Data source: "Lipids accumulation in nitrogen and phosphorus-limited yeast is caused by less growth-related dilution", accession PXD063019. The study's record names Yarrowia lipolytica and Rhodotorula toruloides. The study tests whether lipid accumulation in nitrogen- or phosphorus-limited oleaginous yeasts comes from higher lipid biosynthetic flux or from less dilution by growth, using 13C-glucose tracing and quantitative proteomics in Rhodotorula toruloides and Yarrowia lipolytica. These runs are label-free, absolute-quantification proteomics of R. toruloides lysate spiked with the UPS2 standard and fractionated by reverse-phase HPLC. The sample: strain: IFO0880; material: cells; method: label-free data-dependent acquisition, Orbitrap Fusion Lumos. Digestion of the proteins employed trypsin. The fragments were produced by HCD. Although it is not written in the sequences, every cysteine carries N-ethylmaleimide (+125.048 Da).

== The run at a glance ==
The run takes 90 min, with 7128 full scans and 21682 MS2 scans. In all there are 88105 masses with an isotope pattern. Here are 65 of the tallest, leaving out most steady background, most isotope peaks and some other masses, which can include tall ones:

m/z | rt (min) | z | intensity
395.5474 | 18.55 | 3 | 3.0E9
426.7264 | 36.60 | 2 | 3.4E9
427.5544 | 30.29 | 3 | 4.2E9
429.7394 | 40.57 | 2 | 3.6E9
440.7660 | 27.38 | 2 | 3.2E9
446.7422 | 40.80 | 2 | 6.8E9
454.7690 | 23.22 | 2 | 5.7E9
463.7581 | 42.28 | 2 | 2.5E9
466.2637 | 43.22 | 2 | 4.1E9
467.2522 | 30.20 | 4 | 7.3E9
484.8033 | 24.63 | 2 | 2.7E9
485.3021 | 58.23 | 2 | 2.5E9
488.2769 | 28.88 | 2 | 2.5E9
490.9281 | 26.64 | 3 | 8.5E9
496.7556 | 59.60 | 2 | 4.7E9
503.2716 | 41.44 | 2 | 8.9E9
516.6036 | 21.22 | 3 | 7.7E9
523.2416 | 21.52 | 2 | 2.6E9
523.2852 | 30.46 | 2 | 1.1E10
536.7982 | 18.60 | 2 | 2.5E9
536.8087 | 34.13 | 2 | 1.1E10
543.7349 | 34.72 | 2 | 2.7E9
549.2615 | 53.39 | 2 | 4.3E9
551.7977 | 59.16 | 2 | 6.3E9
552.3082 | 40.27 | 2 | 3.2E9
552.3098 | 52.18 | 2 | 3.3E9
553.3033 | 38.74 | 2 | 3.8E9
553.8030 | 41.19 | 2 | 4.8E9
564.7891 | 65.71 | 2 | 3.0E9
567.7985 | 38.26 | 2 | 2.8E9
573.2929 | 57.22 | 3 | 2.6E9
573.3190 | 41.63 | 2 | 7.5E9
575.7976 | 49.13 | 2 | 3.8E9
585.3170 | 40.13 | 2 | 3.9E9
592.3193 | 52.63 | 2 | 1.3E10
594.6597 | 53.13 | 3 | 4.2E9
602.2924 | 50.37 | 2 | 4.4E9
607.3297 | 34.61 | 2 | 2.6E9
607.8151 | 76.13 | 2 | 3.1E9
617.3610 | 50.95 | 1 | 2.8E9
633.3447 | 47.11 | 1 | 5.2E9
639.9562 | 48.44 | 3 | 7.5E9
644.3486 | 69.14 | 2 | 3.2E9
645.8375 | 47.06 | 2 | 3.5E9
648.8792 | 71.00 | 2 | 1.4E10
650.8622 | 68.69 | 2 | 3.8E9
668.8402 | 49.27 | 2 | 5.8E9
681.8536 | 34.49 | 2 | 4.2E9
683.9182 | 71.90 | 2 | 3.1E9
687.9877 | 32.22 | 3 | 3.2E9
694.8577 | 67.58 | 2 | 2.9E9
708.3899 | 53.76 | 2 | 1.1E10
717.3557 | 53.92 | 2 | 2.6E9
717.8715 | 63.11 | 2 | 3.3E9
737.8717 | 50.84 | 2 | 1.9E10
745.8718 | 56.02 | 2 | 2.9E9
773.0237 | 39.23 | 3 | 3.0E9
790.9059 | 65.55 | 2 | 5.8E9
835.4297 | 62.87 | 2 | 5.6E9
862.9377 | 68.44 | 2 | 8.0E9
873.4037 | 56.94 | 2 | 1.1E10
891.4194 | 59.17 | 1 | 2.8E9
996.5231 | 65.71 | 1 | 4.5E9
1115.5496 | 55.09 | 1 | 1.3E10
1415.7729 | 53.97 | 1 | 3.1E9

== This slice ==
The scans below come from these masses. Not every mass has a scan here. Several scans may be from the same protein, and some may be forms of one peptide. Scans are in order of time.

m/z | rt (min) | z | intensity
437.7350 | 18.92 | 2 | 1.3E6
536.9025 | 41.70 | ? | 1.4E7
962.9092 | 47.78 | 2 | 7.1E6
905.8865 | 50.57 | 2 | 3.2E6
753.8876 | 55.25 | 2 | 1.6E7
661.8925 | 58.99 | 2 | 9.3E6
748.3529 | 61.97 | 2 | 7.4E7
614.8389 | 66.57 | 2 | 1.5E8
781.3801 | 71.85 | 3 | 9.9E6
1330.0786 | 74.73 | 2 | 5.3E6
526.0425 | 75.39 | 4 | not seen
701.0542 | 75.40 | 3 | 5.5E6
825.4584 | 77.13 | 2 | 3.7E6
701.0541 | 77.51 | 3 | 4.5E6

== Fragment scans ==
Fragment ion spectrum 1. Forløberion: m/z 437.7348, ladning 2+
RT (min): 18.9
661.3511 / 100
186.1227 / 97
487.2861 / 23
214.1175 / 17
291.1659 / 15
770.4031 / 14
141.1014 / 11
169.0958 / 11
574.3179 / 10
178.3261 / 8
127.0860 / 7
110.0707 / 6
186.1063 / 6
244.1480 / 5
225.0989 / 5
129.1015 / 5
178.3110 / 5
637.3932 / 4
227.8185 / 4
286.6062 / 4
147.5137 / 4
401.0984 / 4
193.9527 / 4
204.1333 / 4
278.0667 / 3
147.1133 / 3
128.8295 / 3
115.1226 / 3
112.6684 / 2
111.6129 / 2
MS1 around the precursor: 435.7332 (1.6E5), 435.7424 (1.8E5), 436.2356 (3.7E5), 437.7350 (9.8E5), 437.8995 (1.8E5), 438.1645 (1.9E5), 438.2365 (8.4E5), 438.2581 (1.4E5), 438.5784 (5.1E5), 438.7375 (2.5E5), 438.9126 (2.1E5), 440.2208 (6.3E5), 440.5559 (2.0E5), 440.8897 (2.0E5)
Fragment matches: y7 = 661.3511, a2 = 186.1227, y5 = 487.2861, b2 = 214.1175, y3 = 291.1659, y6 = 574.3179, y5++ = 244.1480, y1-H2O = 129.1015, y2 = 204.1333, y1 = 147.1133
Candidates, best first:
* NVSSPVSGK (confidence 99%)
Source protein: Pyruvate carboxylase (FGENESH: predicted gene_9.320, A0A0K3CJJ9)

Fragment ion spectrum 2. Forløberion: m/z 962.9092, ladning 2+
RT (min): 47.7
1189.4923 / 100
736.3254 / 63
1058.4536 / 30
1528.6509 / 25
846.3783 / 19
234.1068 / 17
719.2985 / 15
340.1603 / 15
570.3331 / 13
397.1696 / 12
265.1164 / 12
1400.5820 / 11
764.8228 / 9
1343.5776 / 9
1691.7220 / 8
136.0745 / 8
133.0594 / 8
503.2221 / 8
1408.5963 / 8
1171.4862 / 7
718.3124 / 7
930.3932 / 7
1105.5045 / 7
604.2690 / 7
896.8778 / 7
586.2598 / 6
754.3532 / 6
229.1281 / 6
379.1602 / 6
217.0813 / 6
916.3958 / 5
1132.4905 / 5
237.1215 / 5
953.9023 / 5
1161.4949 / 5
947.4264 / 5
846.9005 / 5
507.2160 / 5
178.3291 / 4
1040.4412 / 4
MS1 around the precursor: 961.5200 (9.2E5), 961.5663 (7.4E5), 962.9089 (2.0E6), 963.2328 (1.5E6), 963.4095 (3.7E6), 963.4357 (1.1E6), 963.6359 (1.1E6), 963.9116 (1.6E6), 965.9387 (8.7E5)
Fragment matches: b11 = 1189.4923, y7 = 736.3254, b10 = 1058.4536, b15 = 1528.6509, y2 = 234.1068, y7-NH3 = 719.2985, internal PGGQ = 340.1603, y3 = 397.1696, internal YT = 265.1164, b14 = 1400.5820, b15++ = 764.8228, b13 = 1343.5776, b16 = 1691.7220, imm(Y) = 136.0745, y1 = 133.0594, internal PGGQY = 503.2221, y12 = 1408.5963, b11-H2O = 1171.4862, y7-H2O = 718.3124, b9 = 930.3932, internal PGGQYT = 604.2690, b17++ = 896.8778, y3-H2O = 379.1602, y2-NH3 = 217.0813, y10 = 1132.4905, internal YT-CO = 237.1215, precursor-H2O++ = 953.9023, a11 = 1161.4949, y4-H2O = 507.2160, b10-H2O = 1040.4412
Candidates, best first:
* ASDSGVFEHQMPGGQYTN (confidence 99%)
Source protein: Pyruvate carboxylase (FGENESH: predicted gene_9.320, A0A0K3CJJ9)

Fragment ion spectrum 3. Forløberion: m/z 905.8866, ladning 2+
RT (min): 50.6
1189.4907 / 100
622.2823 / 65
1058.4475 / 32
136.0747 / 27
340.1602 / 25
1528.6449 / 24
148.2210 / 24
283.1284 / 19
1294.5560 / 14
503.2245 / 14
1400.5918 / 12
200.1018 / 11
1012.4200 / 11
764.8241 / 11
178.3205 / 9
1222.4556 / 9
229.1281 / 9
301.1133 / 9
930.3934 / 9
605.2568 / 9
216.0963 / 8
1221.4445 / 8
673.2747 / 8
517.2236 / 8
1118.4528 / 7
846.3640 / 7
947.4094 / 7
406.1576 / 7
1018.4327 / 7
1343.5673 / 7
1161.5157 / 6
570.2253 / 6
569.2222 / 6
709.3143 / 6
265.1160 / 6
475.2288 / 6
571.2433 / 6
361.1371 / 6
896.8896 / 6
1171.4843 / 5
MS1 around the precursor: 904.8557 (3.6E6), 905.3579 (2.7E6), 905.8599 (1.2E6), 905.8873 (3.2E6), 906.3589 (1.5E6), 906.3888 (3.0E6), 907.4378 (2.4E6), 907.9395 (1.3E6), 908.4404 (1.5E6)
Against scan 2, this peptide measures about 114.05 Da lighter. The peaks in common include scan 2's b9, b10, b11, b13, b14, b15 and b15++. Shifted by that mass: that scan's y3 to 283.1284 (y2 here), y7 to 622.2823 (y6 here), y10 to 1018.4327 (y9 here), y12 to 1294.5560 (y11 here).
Fragment matches: b11 = 1189.4907, y6 = 622.2823, b10 = 1058.4475, imm(Y) = 136.0747, internal PGGQ = 340.1602, b15 = 1528.6449, y2 = 283.1284, y11 = 1294.5560, internal PGGQY = 503.2245, b14 = 1400.5918, b15++ = 764.8241, b9 = 930.3934, y6-NH3 = 605.2568, b6 = 517.2236, b16++ = 846.3640, y9 = 1018.4327, b13 = 1343.5673, y2-H2O = 265.1160, b4 = 361.1371, precursor-H2O++ = 896.8896, b11-H2O = 1171.4843
Candidates, best first:
* ASDSGVFEHQMPGGQYT (confidence 99%)
Source protein: Pyruvate carboxylase (FGENESH: predicted gene_9.320, A0A0K3CJJ9)

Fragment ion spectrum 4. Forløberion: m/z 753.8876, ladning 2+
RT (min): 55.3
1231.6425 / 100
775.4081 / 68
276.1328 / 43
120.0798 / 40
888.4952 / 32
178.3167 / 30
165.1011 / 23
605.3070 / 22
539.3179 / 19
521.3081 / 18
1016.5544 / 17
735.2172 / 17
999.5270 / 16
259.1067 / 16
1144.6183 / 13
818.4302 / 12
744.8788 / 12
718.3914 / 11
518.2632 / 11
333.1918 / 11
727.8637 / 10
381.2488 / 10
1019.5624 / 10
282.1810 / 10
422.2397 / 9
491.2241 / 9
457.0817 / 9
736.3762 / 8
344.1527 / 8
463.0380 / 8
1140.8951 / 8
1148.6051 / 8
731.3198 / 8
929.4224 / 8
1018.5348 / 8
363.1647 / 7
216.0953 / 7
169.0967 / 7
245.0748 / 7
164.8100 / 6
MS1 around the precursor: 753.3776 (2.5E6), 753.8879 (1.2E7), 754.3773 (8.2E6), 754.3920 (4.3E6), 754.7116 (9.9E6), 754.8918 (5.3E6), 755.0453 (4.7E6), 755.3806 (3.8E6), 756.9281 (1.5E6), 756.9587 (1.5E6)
Fragment matches: y11 = 1231.6425, y7 = 775.4081, b2 = 276.1328, imm(F) = 120.0798, y8 = 888.4952, y5 = 605.3070, y9 = 1016.5544, y9-NH3 = 999.5270, b2-NH3 = 259.1067, y10 = 1144.6183, precursor-H2O++ = 744.8788, y6 = 718.3914, y4 = 518.2632, y2 = 333.1918, b4 = 491.2241, b3 = 363.1647
Candidates, best first:
* FQSQQLGLSGQWK (confidence 99%)
Source protein: Pyruvate carboxylase (FGENESH: predicted gene_9.320, A0A0K3CJJ9)

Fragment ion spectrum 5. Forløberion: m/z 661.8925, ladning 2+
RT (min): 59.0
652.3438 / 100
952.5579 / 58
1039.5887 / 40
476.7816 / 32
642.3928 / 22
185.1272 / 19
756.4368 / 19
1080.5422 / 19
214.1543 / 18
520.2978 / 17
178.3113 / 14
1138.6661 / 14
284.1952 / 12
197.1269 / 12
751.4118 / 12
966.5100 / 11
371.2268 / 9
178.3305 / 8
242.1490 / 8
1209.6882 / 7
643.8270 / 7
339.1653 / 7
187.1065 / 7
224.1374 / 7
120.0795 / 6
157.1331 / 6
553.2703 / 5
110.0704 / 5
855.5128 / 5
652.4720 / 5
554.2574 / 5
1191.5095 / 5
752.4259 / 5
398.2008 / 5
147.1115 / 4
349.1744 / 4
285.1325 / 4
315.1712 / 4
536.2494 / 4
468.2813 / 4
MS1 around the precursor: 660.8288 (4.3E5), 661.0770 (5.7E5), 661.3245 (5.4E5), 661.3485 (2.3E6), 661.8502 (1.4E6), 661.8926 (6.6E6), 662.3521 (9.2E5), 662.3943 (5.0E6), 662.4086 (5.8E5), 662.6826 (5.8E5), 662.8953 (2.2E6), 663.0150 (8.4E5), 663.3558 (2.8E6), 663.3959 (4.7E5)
Fragment matches: y9 = 952.5579, y10 = 1039.5887, y9++ = 476.7816, y6 = 642.3928, b2 = 185.1272, y7 = 756.4368, y10++ = 520.2978, y11 = 1138.6661, b3 = 284.1952, internal PV = 197.1269, b4 = 371.2268, y12 = 1209.6882, internal VS = 187.1065, a2 = 157.1331, y8 = 855.5128, internal SPVN = 398.2008, b5 = 468.2813
Candidates, best first:
* IAVSPVNPVTGIR (confidence 99%)
Source protein: Pyruvate carboxylase (FGENESH: predicted gene_9.320, A0A0K3CJJ9)

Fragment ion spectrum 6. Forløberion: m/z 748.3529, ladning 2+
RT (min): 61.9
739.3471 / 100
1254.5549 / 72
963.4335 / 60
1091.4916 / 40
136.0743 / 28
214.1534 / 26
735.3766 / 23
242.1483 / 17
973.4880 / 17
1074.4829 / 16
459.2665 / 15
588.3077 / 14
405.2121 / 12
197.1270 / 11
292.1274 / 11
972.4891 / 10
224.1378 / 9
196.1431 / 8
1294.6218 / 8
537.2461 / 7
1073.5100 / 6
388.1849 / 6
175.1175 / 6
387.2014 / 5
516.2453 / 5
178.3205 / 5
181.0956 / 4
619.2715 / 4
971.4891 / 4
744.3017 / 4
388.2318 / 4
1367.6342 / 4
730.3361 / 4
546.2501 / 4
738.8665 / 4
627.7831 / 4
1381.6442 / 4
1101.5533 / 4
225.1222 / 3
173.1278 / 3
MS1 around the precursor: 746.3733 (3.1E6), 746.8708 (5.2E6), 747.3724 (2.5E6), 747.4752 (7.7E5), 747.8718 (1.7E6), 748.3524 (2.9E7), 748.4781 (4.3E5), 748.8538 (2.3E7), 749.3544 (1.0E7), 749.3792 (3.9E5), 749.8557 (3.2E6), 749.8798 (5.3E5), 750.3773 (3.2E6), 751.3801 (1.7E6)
Fragment matches: precursor-H2O++ = 739.3471, y9 = 1254.5549, y7 = 963.4335, y8 = 1091.4916, imm(Y) = 136.0743, a2 = 214.1534, y6 = 735.3766, b2 = 242.1483, y4 = 459.2665, y5 = 588.3077, b3 = 405.2121, internal YQ = 292.1274, b2-H2O = 224.1378, y8-H2O++ = 537.2461, b3-NH3 = 388.1849, y1 = 175.1175, b3-H2O = 387.2014, b4-NH3 = 516.2453, y9-NH3++ = 619.2715, b5-NH3 = 744.3017, y3 = 388.2318, y10 = 1367.6342, y8++ = 546.2501, y9++ = 627.7831, b2-NH3 = 225.1222
Candidates, best first:
* QLYQCFEANVR (confidence 99%)
Source protein: Pyruvate carboxylase (FGENESH: predicted gene_9.320, A0A0K3CJJ9)

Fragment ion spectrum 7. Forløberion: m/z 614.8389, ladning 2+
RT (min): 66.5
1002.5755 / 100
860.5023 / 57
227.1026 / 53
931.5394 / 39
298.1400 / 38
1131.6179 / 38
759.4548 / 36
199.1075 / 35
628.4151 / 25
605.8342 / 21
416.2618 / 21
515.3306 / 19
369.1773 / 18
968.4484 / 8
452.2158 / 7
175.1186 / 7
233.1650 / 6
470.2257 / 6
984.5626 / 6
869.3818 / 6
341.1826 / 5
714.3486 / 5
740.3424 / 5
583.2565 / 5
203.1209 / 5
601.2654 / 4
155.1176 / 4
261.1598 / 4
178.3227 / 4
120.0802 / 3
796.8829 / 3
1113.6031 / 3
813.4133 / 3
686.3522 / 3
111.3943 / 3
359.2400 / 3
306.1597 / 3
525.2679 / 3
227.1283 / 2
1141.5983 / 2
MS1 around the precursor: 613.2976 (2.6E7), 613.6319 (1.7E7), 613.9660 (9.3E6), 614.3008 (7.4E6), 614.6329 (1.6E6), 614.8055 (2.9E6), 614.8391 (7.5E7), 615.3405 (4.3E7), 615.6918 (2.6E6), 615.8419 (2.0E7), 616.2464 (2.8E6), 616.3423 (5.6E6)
Fragment matches: y10 = 1002.5755, y8 = 860.5023, b2 = 227.1026, y9 = 931.5394, b3 = 298.1400, y11 = 1131.6179, y7 = 759.4548, a2 = 199.1075, y6 = 628.4151, precursor-H2O++ = 605.8342, y4 = 416.2618, y5 = 515.3306, b4 = 369.1773, b5-H2O = 452.2158, y1 = 175.1186, b5 = 470.2257, y10-H2O = 984.5626, a4 = 341.1826, b7 = 714.3486, b6-H2O = 583.2565, b6 = 601.2654, y11-H2O = 1113.6031, b8 = 813.4133, a7 = 686.3522, y3 = 359.2400
Candidates, best first:
* PEAATMLVGALR (confidence 99%)
Source protein: Pyruvate carboxylase (FGENESH: predicted gene_9.320, A0A0K3CJJ9)

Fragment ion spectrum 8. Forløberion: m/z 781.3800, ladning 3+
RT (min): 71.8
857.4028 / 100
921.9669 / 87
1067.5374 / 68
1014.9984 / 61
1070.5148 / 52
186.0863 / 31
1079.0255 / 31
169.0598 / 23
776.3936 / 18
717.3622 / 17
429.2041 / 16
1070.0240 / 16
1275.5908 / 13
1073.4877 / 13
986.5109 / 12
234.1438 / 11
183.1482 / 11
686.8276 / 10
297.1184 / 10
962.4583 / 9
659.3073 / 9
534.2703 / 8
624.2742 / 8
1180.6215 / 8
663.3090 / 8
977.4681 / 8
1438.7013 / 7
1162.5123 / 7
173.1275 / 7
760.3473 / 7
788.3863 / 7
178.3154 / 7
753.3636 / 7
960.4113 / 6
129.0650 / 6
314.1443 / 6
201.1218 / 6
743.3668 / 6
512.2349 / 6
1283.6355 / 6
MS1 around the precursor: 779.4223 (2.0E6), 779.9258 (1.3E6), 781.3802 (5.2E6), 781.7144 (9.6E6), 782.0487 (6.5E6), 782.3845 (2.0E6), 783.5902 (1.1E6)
Fragment matches: y7 = 857.4028, y16++ = 921.9669, y9 = 1067.5374, y18++ = 1014.9984, y19-NH3++ = 1070.5148, b2 = 186.0863, y19++ = 1079.0255, b2-NH3 = 169.0598, y7++ = 429.2041, y19-H2O++ = 1070.0240, b12 = 1275.5908, y2 = 234.1438, b13++ = 686.8276, b3-NH3 = 297.1184, y5 = 659.3073, y9++ = 534.2703, y10 = 1180.6215, internal PGLHEE = 663.3090, y17-H2O++ = 977.4681, y12 = 1438.7013, b11 = 1162.5123, y6 = 760.3473, y13++ = 788.3863, b3 = 314.1443, b14++ = 743.3668, y4 = 512.2349
Candidates, best first:
* GQQGEPGLHEEIPIPTFYDSK (confidence 99%)
Source protein: Pyruvate carboxylase (FGENESH: predicted gene_9.320, A0A0K3CJJ9)

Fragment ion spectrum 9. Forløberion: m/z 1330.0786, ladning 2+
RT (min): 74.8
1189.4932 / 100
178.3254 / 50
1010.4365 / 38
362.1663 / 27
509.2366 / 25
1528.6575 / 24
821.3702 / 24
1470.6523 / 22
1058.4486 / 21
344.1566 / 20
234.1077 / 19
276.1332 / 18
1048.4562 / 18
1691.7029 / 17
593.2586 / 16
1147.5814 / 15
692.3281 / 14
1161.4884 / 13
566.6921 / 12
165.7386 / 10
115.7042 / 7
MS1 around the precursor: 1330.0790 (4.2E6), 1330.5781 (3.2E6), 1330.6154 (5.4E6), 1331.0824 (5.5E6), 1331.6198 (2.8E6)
Compared with scan 2, the neutral mass is about 734.34 Da heavier. The peaks in common include scan 2's b10, b11, b15 and b16. Moved by the same mass: scan 2's y7 to 1470.6523 (y13 here).
Fragment matches: b11 = 1189.4932, b19++ = 1010.4365, y3 = 362.1663, y4 = 509.2366, b15 = 1528.6575, y13 = 1470.6523, b10 = 1058.4486, y3-H2O = 344.1566, y2 = 234.1077, internal FQ = 276.1332, b16 = 1691.7029, a11 = 1161.4884
Candidates, best first:
* ASDSGVFEHQMPGGQYTNLMFQSQ (confidence 90%)
Source protein: Pyruvate carboxylase (FGENESH: predicted gene_9.320, A0A0K3CJJ9)

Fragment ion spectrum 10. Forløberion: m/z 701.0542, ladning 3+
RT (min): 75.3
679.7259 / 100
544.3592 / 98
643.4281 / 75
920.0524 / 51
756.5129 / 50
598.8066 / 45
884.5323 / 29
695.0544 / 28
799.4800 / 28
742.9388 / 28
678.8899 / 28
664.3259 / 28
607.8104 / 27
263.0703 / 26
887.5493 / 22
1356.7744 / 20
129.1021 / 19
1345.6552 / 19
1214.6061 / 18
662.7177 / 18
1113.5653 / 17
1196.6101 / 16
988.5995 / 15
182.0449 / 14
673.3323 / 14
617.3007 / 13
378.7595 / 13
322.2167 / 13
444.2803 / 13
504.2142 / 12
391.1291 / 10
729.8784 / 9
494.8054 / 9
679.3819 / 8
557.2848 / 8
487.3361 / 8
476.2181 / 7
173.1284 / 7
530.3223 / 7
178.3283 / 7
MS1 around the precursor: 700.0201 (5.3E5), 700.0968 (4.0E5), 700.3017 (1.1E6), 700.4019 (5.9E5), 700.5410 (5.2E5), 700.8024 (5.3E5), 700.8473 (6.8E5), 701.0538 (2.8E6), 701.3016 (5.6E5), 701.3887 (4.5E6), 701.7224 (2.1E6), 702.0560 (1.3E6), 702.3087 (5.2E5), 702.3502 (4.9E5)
Fragment matches: precursor-CH4SO+++ = 679.7259, y5 = 544.3592, y6 = 643.4281, y18++ = 920.0524, y7 = 756.5129, b12-H2O++ = 598.8066, y17++ = 884.5323, precursor-H2O+++ = 695.0544, y15++ = 799.4800, y14++ = 742.9388, y13++ = 678.8899, b13-H2O++ = 664.3259, b12++ = 607.8104, b2 = 263.0703, y8 = 887.5493, y13 = 1356.7744, y1-H2O = 129.1021, b13 = 1345.6552, b12 = 1214.6061, y19+++ = 662.7177, b11 = 1113.5653, b12-H2O = 1196.6101, y9 = 988.5995, b13++ = 673.3323, b6 = 617.3007, y7++ = 378.7595, y6++ = 322.2167, y8++ = 444.2803, b5 = 504.2142, b4 = 391.1291, b14++ = 729.8784, y9++ = 494.8054, b11++ = 557.2848, y4 = 487.3361, a5 = 476.2181, y10++ = 530.3223
Candidates, best first:
* DM(+15.99)AGLLKPEAATMLVGALRK (confidence 99%)
Source protein: Pyruvate carboxylase (FGENESH: predicted gene_9.320, A0A0K3CJJ9)

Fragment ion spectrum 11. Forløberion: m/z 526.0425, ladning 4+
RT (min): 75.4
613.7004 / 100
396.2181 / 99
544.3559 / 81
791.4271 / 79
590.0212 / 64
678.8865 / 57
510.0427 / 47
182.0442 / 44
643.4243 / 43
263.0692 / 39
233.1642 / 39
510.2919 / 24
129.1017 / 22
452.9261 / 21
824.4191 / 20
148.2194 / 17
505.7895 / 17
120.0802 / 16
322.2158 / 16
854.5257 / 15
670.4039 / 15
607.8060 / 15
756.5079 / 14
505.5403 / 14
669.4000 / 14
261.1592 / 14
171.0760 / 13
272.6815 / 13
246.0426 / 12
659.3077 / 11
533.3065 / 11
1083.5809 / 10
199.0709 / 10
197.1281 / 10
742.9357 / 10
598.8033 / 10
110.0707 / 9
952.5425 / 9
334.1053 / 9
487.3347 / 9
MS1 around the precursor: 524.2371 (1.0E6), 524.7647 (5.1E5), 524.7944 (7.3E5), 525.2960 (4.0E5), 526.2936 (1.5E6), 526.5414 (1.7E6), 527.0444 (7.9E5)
The same neutral mass as scan 10, in a different charge state and at about the same time. Shared peaks include scan 10's b12++, y4, y5, y6, y6++, y7, y13++ and y14++.
Fragment matches: y18+++ = 613.7004, y5 = 544.3559, y17+++ = 590.0212, y13++ = 678.8865, precursor-CH4SO++++ = 510.0427, y6 = 643.4243, b2 = 263.0692, precursor-CH4SO++++ isotope = 510.2919, y1-H2O = 129.1017, y13+++ = 452.9261, y6++ = 322.2158, b12++ = 607.8060, y7 = 756.5079, y5++ = 272.6815, b2-CH4SO = 199.0709, y14++ = 742.9357, b12-H2O++ = 598.8033, b3 = 334.1053, y4 = 487.3347
Candidates, best first:
* DM(+15.99)AGLLKPEAATMLVGALRK (confidence 90%)
Source protein: Pyruvate carboxylase (FGENESH: predicted gene_9.320, A0A0K3CJJ9)

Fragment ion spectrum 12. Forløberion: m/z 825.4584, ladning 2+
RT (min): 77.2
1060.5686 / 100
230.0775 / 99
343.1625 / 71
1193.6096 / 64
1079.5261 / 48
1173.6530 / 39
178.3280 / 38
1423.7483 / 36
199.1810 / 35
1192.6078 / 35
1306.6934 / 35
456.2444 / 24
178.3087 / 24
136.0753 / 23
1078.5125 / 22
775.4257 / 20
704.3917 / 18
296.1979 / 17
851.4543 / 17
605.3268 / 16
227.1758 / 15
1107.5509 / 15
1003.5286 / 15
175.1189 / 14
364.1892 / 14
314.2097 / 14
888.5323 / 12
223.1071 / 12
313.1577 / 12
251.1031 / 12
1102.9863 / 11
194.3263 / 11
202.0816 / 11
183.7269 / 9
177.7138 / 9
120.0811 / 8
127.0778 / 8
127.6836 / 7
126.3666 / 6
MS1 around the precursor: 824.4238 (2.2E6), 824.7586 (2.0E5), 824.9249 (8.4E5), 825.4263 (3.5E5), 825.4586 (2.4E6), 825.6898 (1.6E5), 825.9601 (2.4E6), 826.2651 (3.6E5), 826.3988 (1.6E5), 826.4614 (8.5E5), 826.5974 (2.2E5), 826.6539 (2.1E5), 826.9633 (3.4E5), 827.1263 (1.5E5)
Fragment matches: y11 = 1060.5686, y12 = 1173.6530, y14 = 1423.7483, a2 = 199.1810, imm(Y) = 136.0753, y8 = 775.4257, y7 = 704.3917, b3-H2O = 296.1979, y6 = 605.3268, b2 = 227.1758, y10 = 1003.5286, internal LSY = 364.1892, b3 = 314.2097, y9 = 888.5323
Candidates, best first:
* LLSYLGDLAVNGSSIK (confidence 99%)
Source protein: Pyruvate carboxylase (FGENESH: predicted gene_9.320, A0A0K3CJJ9)

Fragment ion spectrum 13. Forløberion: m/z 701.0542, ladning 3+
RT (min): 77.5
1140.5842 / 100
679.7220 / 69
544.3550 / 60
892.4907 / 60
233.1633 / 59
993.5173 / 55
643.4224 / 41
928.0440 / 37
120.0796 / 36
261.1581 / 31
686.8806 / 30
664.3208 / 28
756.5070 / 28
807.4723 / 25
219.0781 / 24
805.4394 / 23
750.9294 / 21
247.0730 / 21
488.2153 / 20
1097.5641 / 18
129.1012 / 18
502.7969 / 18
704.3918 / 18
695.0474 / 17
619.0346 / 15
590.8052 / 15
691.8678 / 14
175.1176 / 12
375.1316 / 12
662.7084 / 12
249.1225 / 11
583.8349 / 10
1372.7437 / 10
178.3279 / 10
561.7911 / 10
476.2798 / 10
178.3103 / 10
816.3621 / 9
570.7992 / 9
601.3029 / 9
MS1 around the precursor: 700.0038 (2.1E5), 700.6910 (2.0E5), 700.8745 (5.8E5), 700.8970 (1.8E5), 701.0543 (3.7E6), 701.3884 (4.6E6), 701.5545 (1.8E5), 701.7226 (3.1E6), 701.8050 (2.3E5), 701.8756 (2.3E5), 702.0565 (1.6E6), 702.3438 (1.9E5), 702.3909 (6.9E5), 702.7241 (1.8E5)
Same precursor as scan 10, but 2 min later. A modification may sit on another residue here, which would move the fragments between the two sites. The peaks in common include that scan's y5, y6, y7 and y19+++.
Fragment matches: precursor-CH4SO+++ = 679.7220, y5 = 544.3550, y6 = 643.4224, y18++ = 928.0440, y13++ = 686.8806, b13-H2O++ = 664.3208, y7 = 756.5070, y15++ = 807.4723, a2 = 219.0781, y14++ = 750.9294, b2 = 247.0730, b5 = 488.2153, b11 = 1097.5641, y1-H2O = 129.1012, y9++ = 502.7969, precursor-H2O+++ = 695.0474, y18+++ = 619.0346, b12-H2O++ = 590.8052, b4 = 375.1316, y19+++ = 662.7084, y13 = 1372.7437, b6 = 601.3029
Candidates, best first:
* DMAGLLKPEAATM(+15.99)LVGALRK (confidence 90%)
Source protein: Pyruvate carboxylase (FGENESH: predicted gene_9.320, A0A0K3CJJ9)

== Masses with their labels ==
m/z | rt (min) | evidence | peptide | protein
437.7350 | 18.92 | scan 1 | NVSSPVSGK | Pyruvate carboxylase (A0A0K3CJJ9)
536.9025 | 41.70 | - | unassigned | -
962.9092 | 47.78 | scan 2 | ASDSGVFEHQMPGGQYTN | Pyruvate carboxylase (A0A0K3CJJ9)
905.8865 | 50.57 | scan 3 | ASDSGVFEHQMPGGQYT | Pyruvate carboxylase (A0A0K3CJJ9)
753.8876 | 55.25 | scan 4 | FQSQQLGLSGQWK | Pyruvate carboxylase (A0A0K3CJJ9)
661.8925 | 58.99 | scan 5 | IAVSPVNPVTGIR | Pyruvate carboxylase (A0A0K3CJJ9)
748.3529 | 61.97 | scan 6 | QLYQCFEANVR | Pyruvate carboxylase (A0A0K3CJJ9)
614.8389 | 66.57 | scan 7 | PEAATMLVGALR | Pyruvate carboxylase (A0A0K3CJJ9)
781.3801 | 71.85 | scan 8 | GQQGEPGLHEEIPIPTFYDSK | Pyruvate carboxylase (A0A0K3CJJ9)
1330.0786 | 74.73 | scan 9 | ASDSGVFEHQMPGGQYTNLMFQSQ | Pyruvate carboxylase (A0A0K3CJJ9)
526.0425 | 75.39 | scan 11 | DM(+15.99)AGLLKPEAATMLVGALRK | Pyruvate carboxylase (A0A0K3CJJ9)
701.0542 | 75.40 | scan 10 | DM(+15.99)AGLLKPEAATMLVGALRK | Pyruvate carboxylase (A0A0K3CJJ9)
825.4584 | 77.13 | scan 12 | LLSYLGDLAVNGSSIK | Pyruvate carboxylase (A0A0K3CJJ9)
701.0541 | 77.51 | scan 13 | DMAGLLKPEAATM(+15.99)LVGALRK | Pyruvate carboxylase (A0A0K3CJJ9)

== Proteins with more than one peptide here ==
- Scans 1, 2, 3, 4, 5, 6, 7, 8, 9, 10, 11, 12 and 13: 11 peptides of Pyruvate carboxylase (FGENESH: predicted gene_9.320, A0A0K3CJJ9). These scans cover residues 500-536, 754-773, 855-898, 1073-1085 and 1158-1166 of its 1190 residues.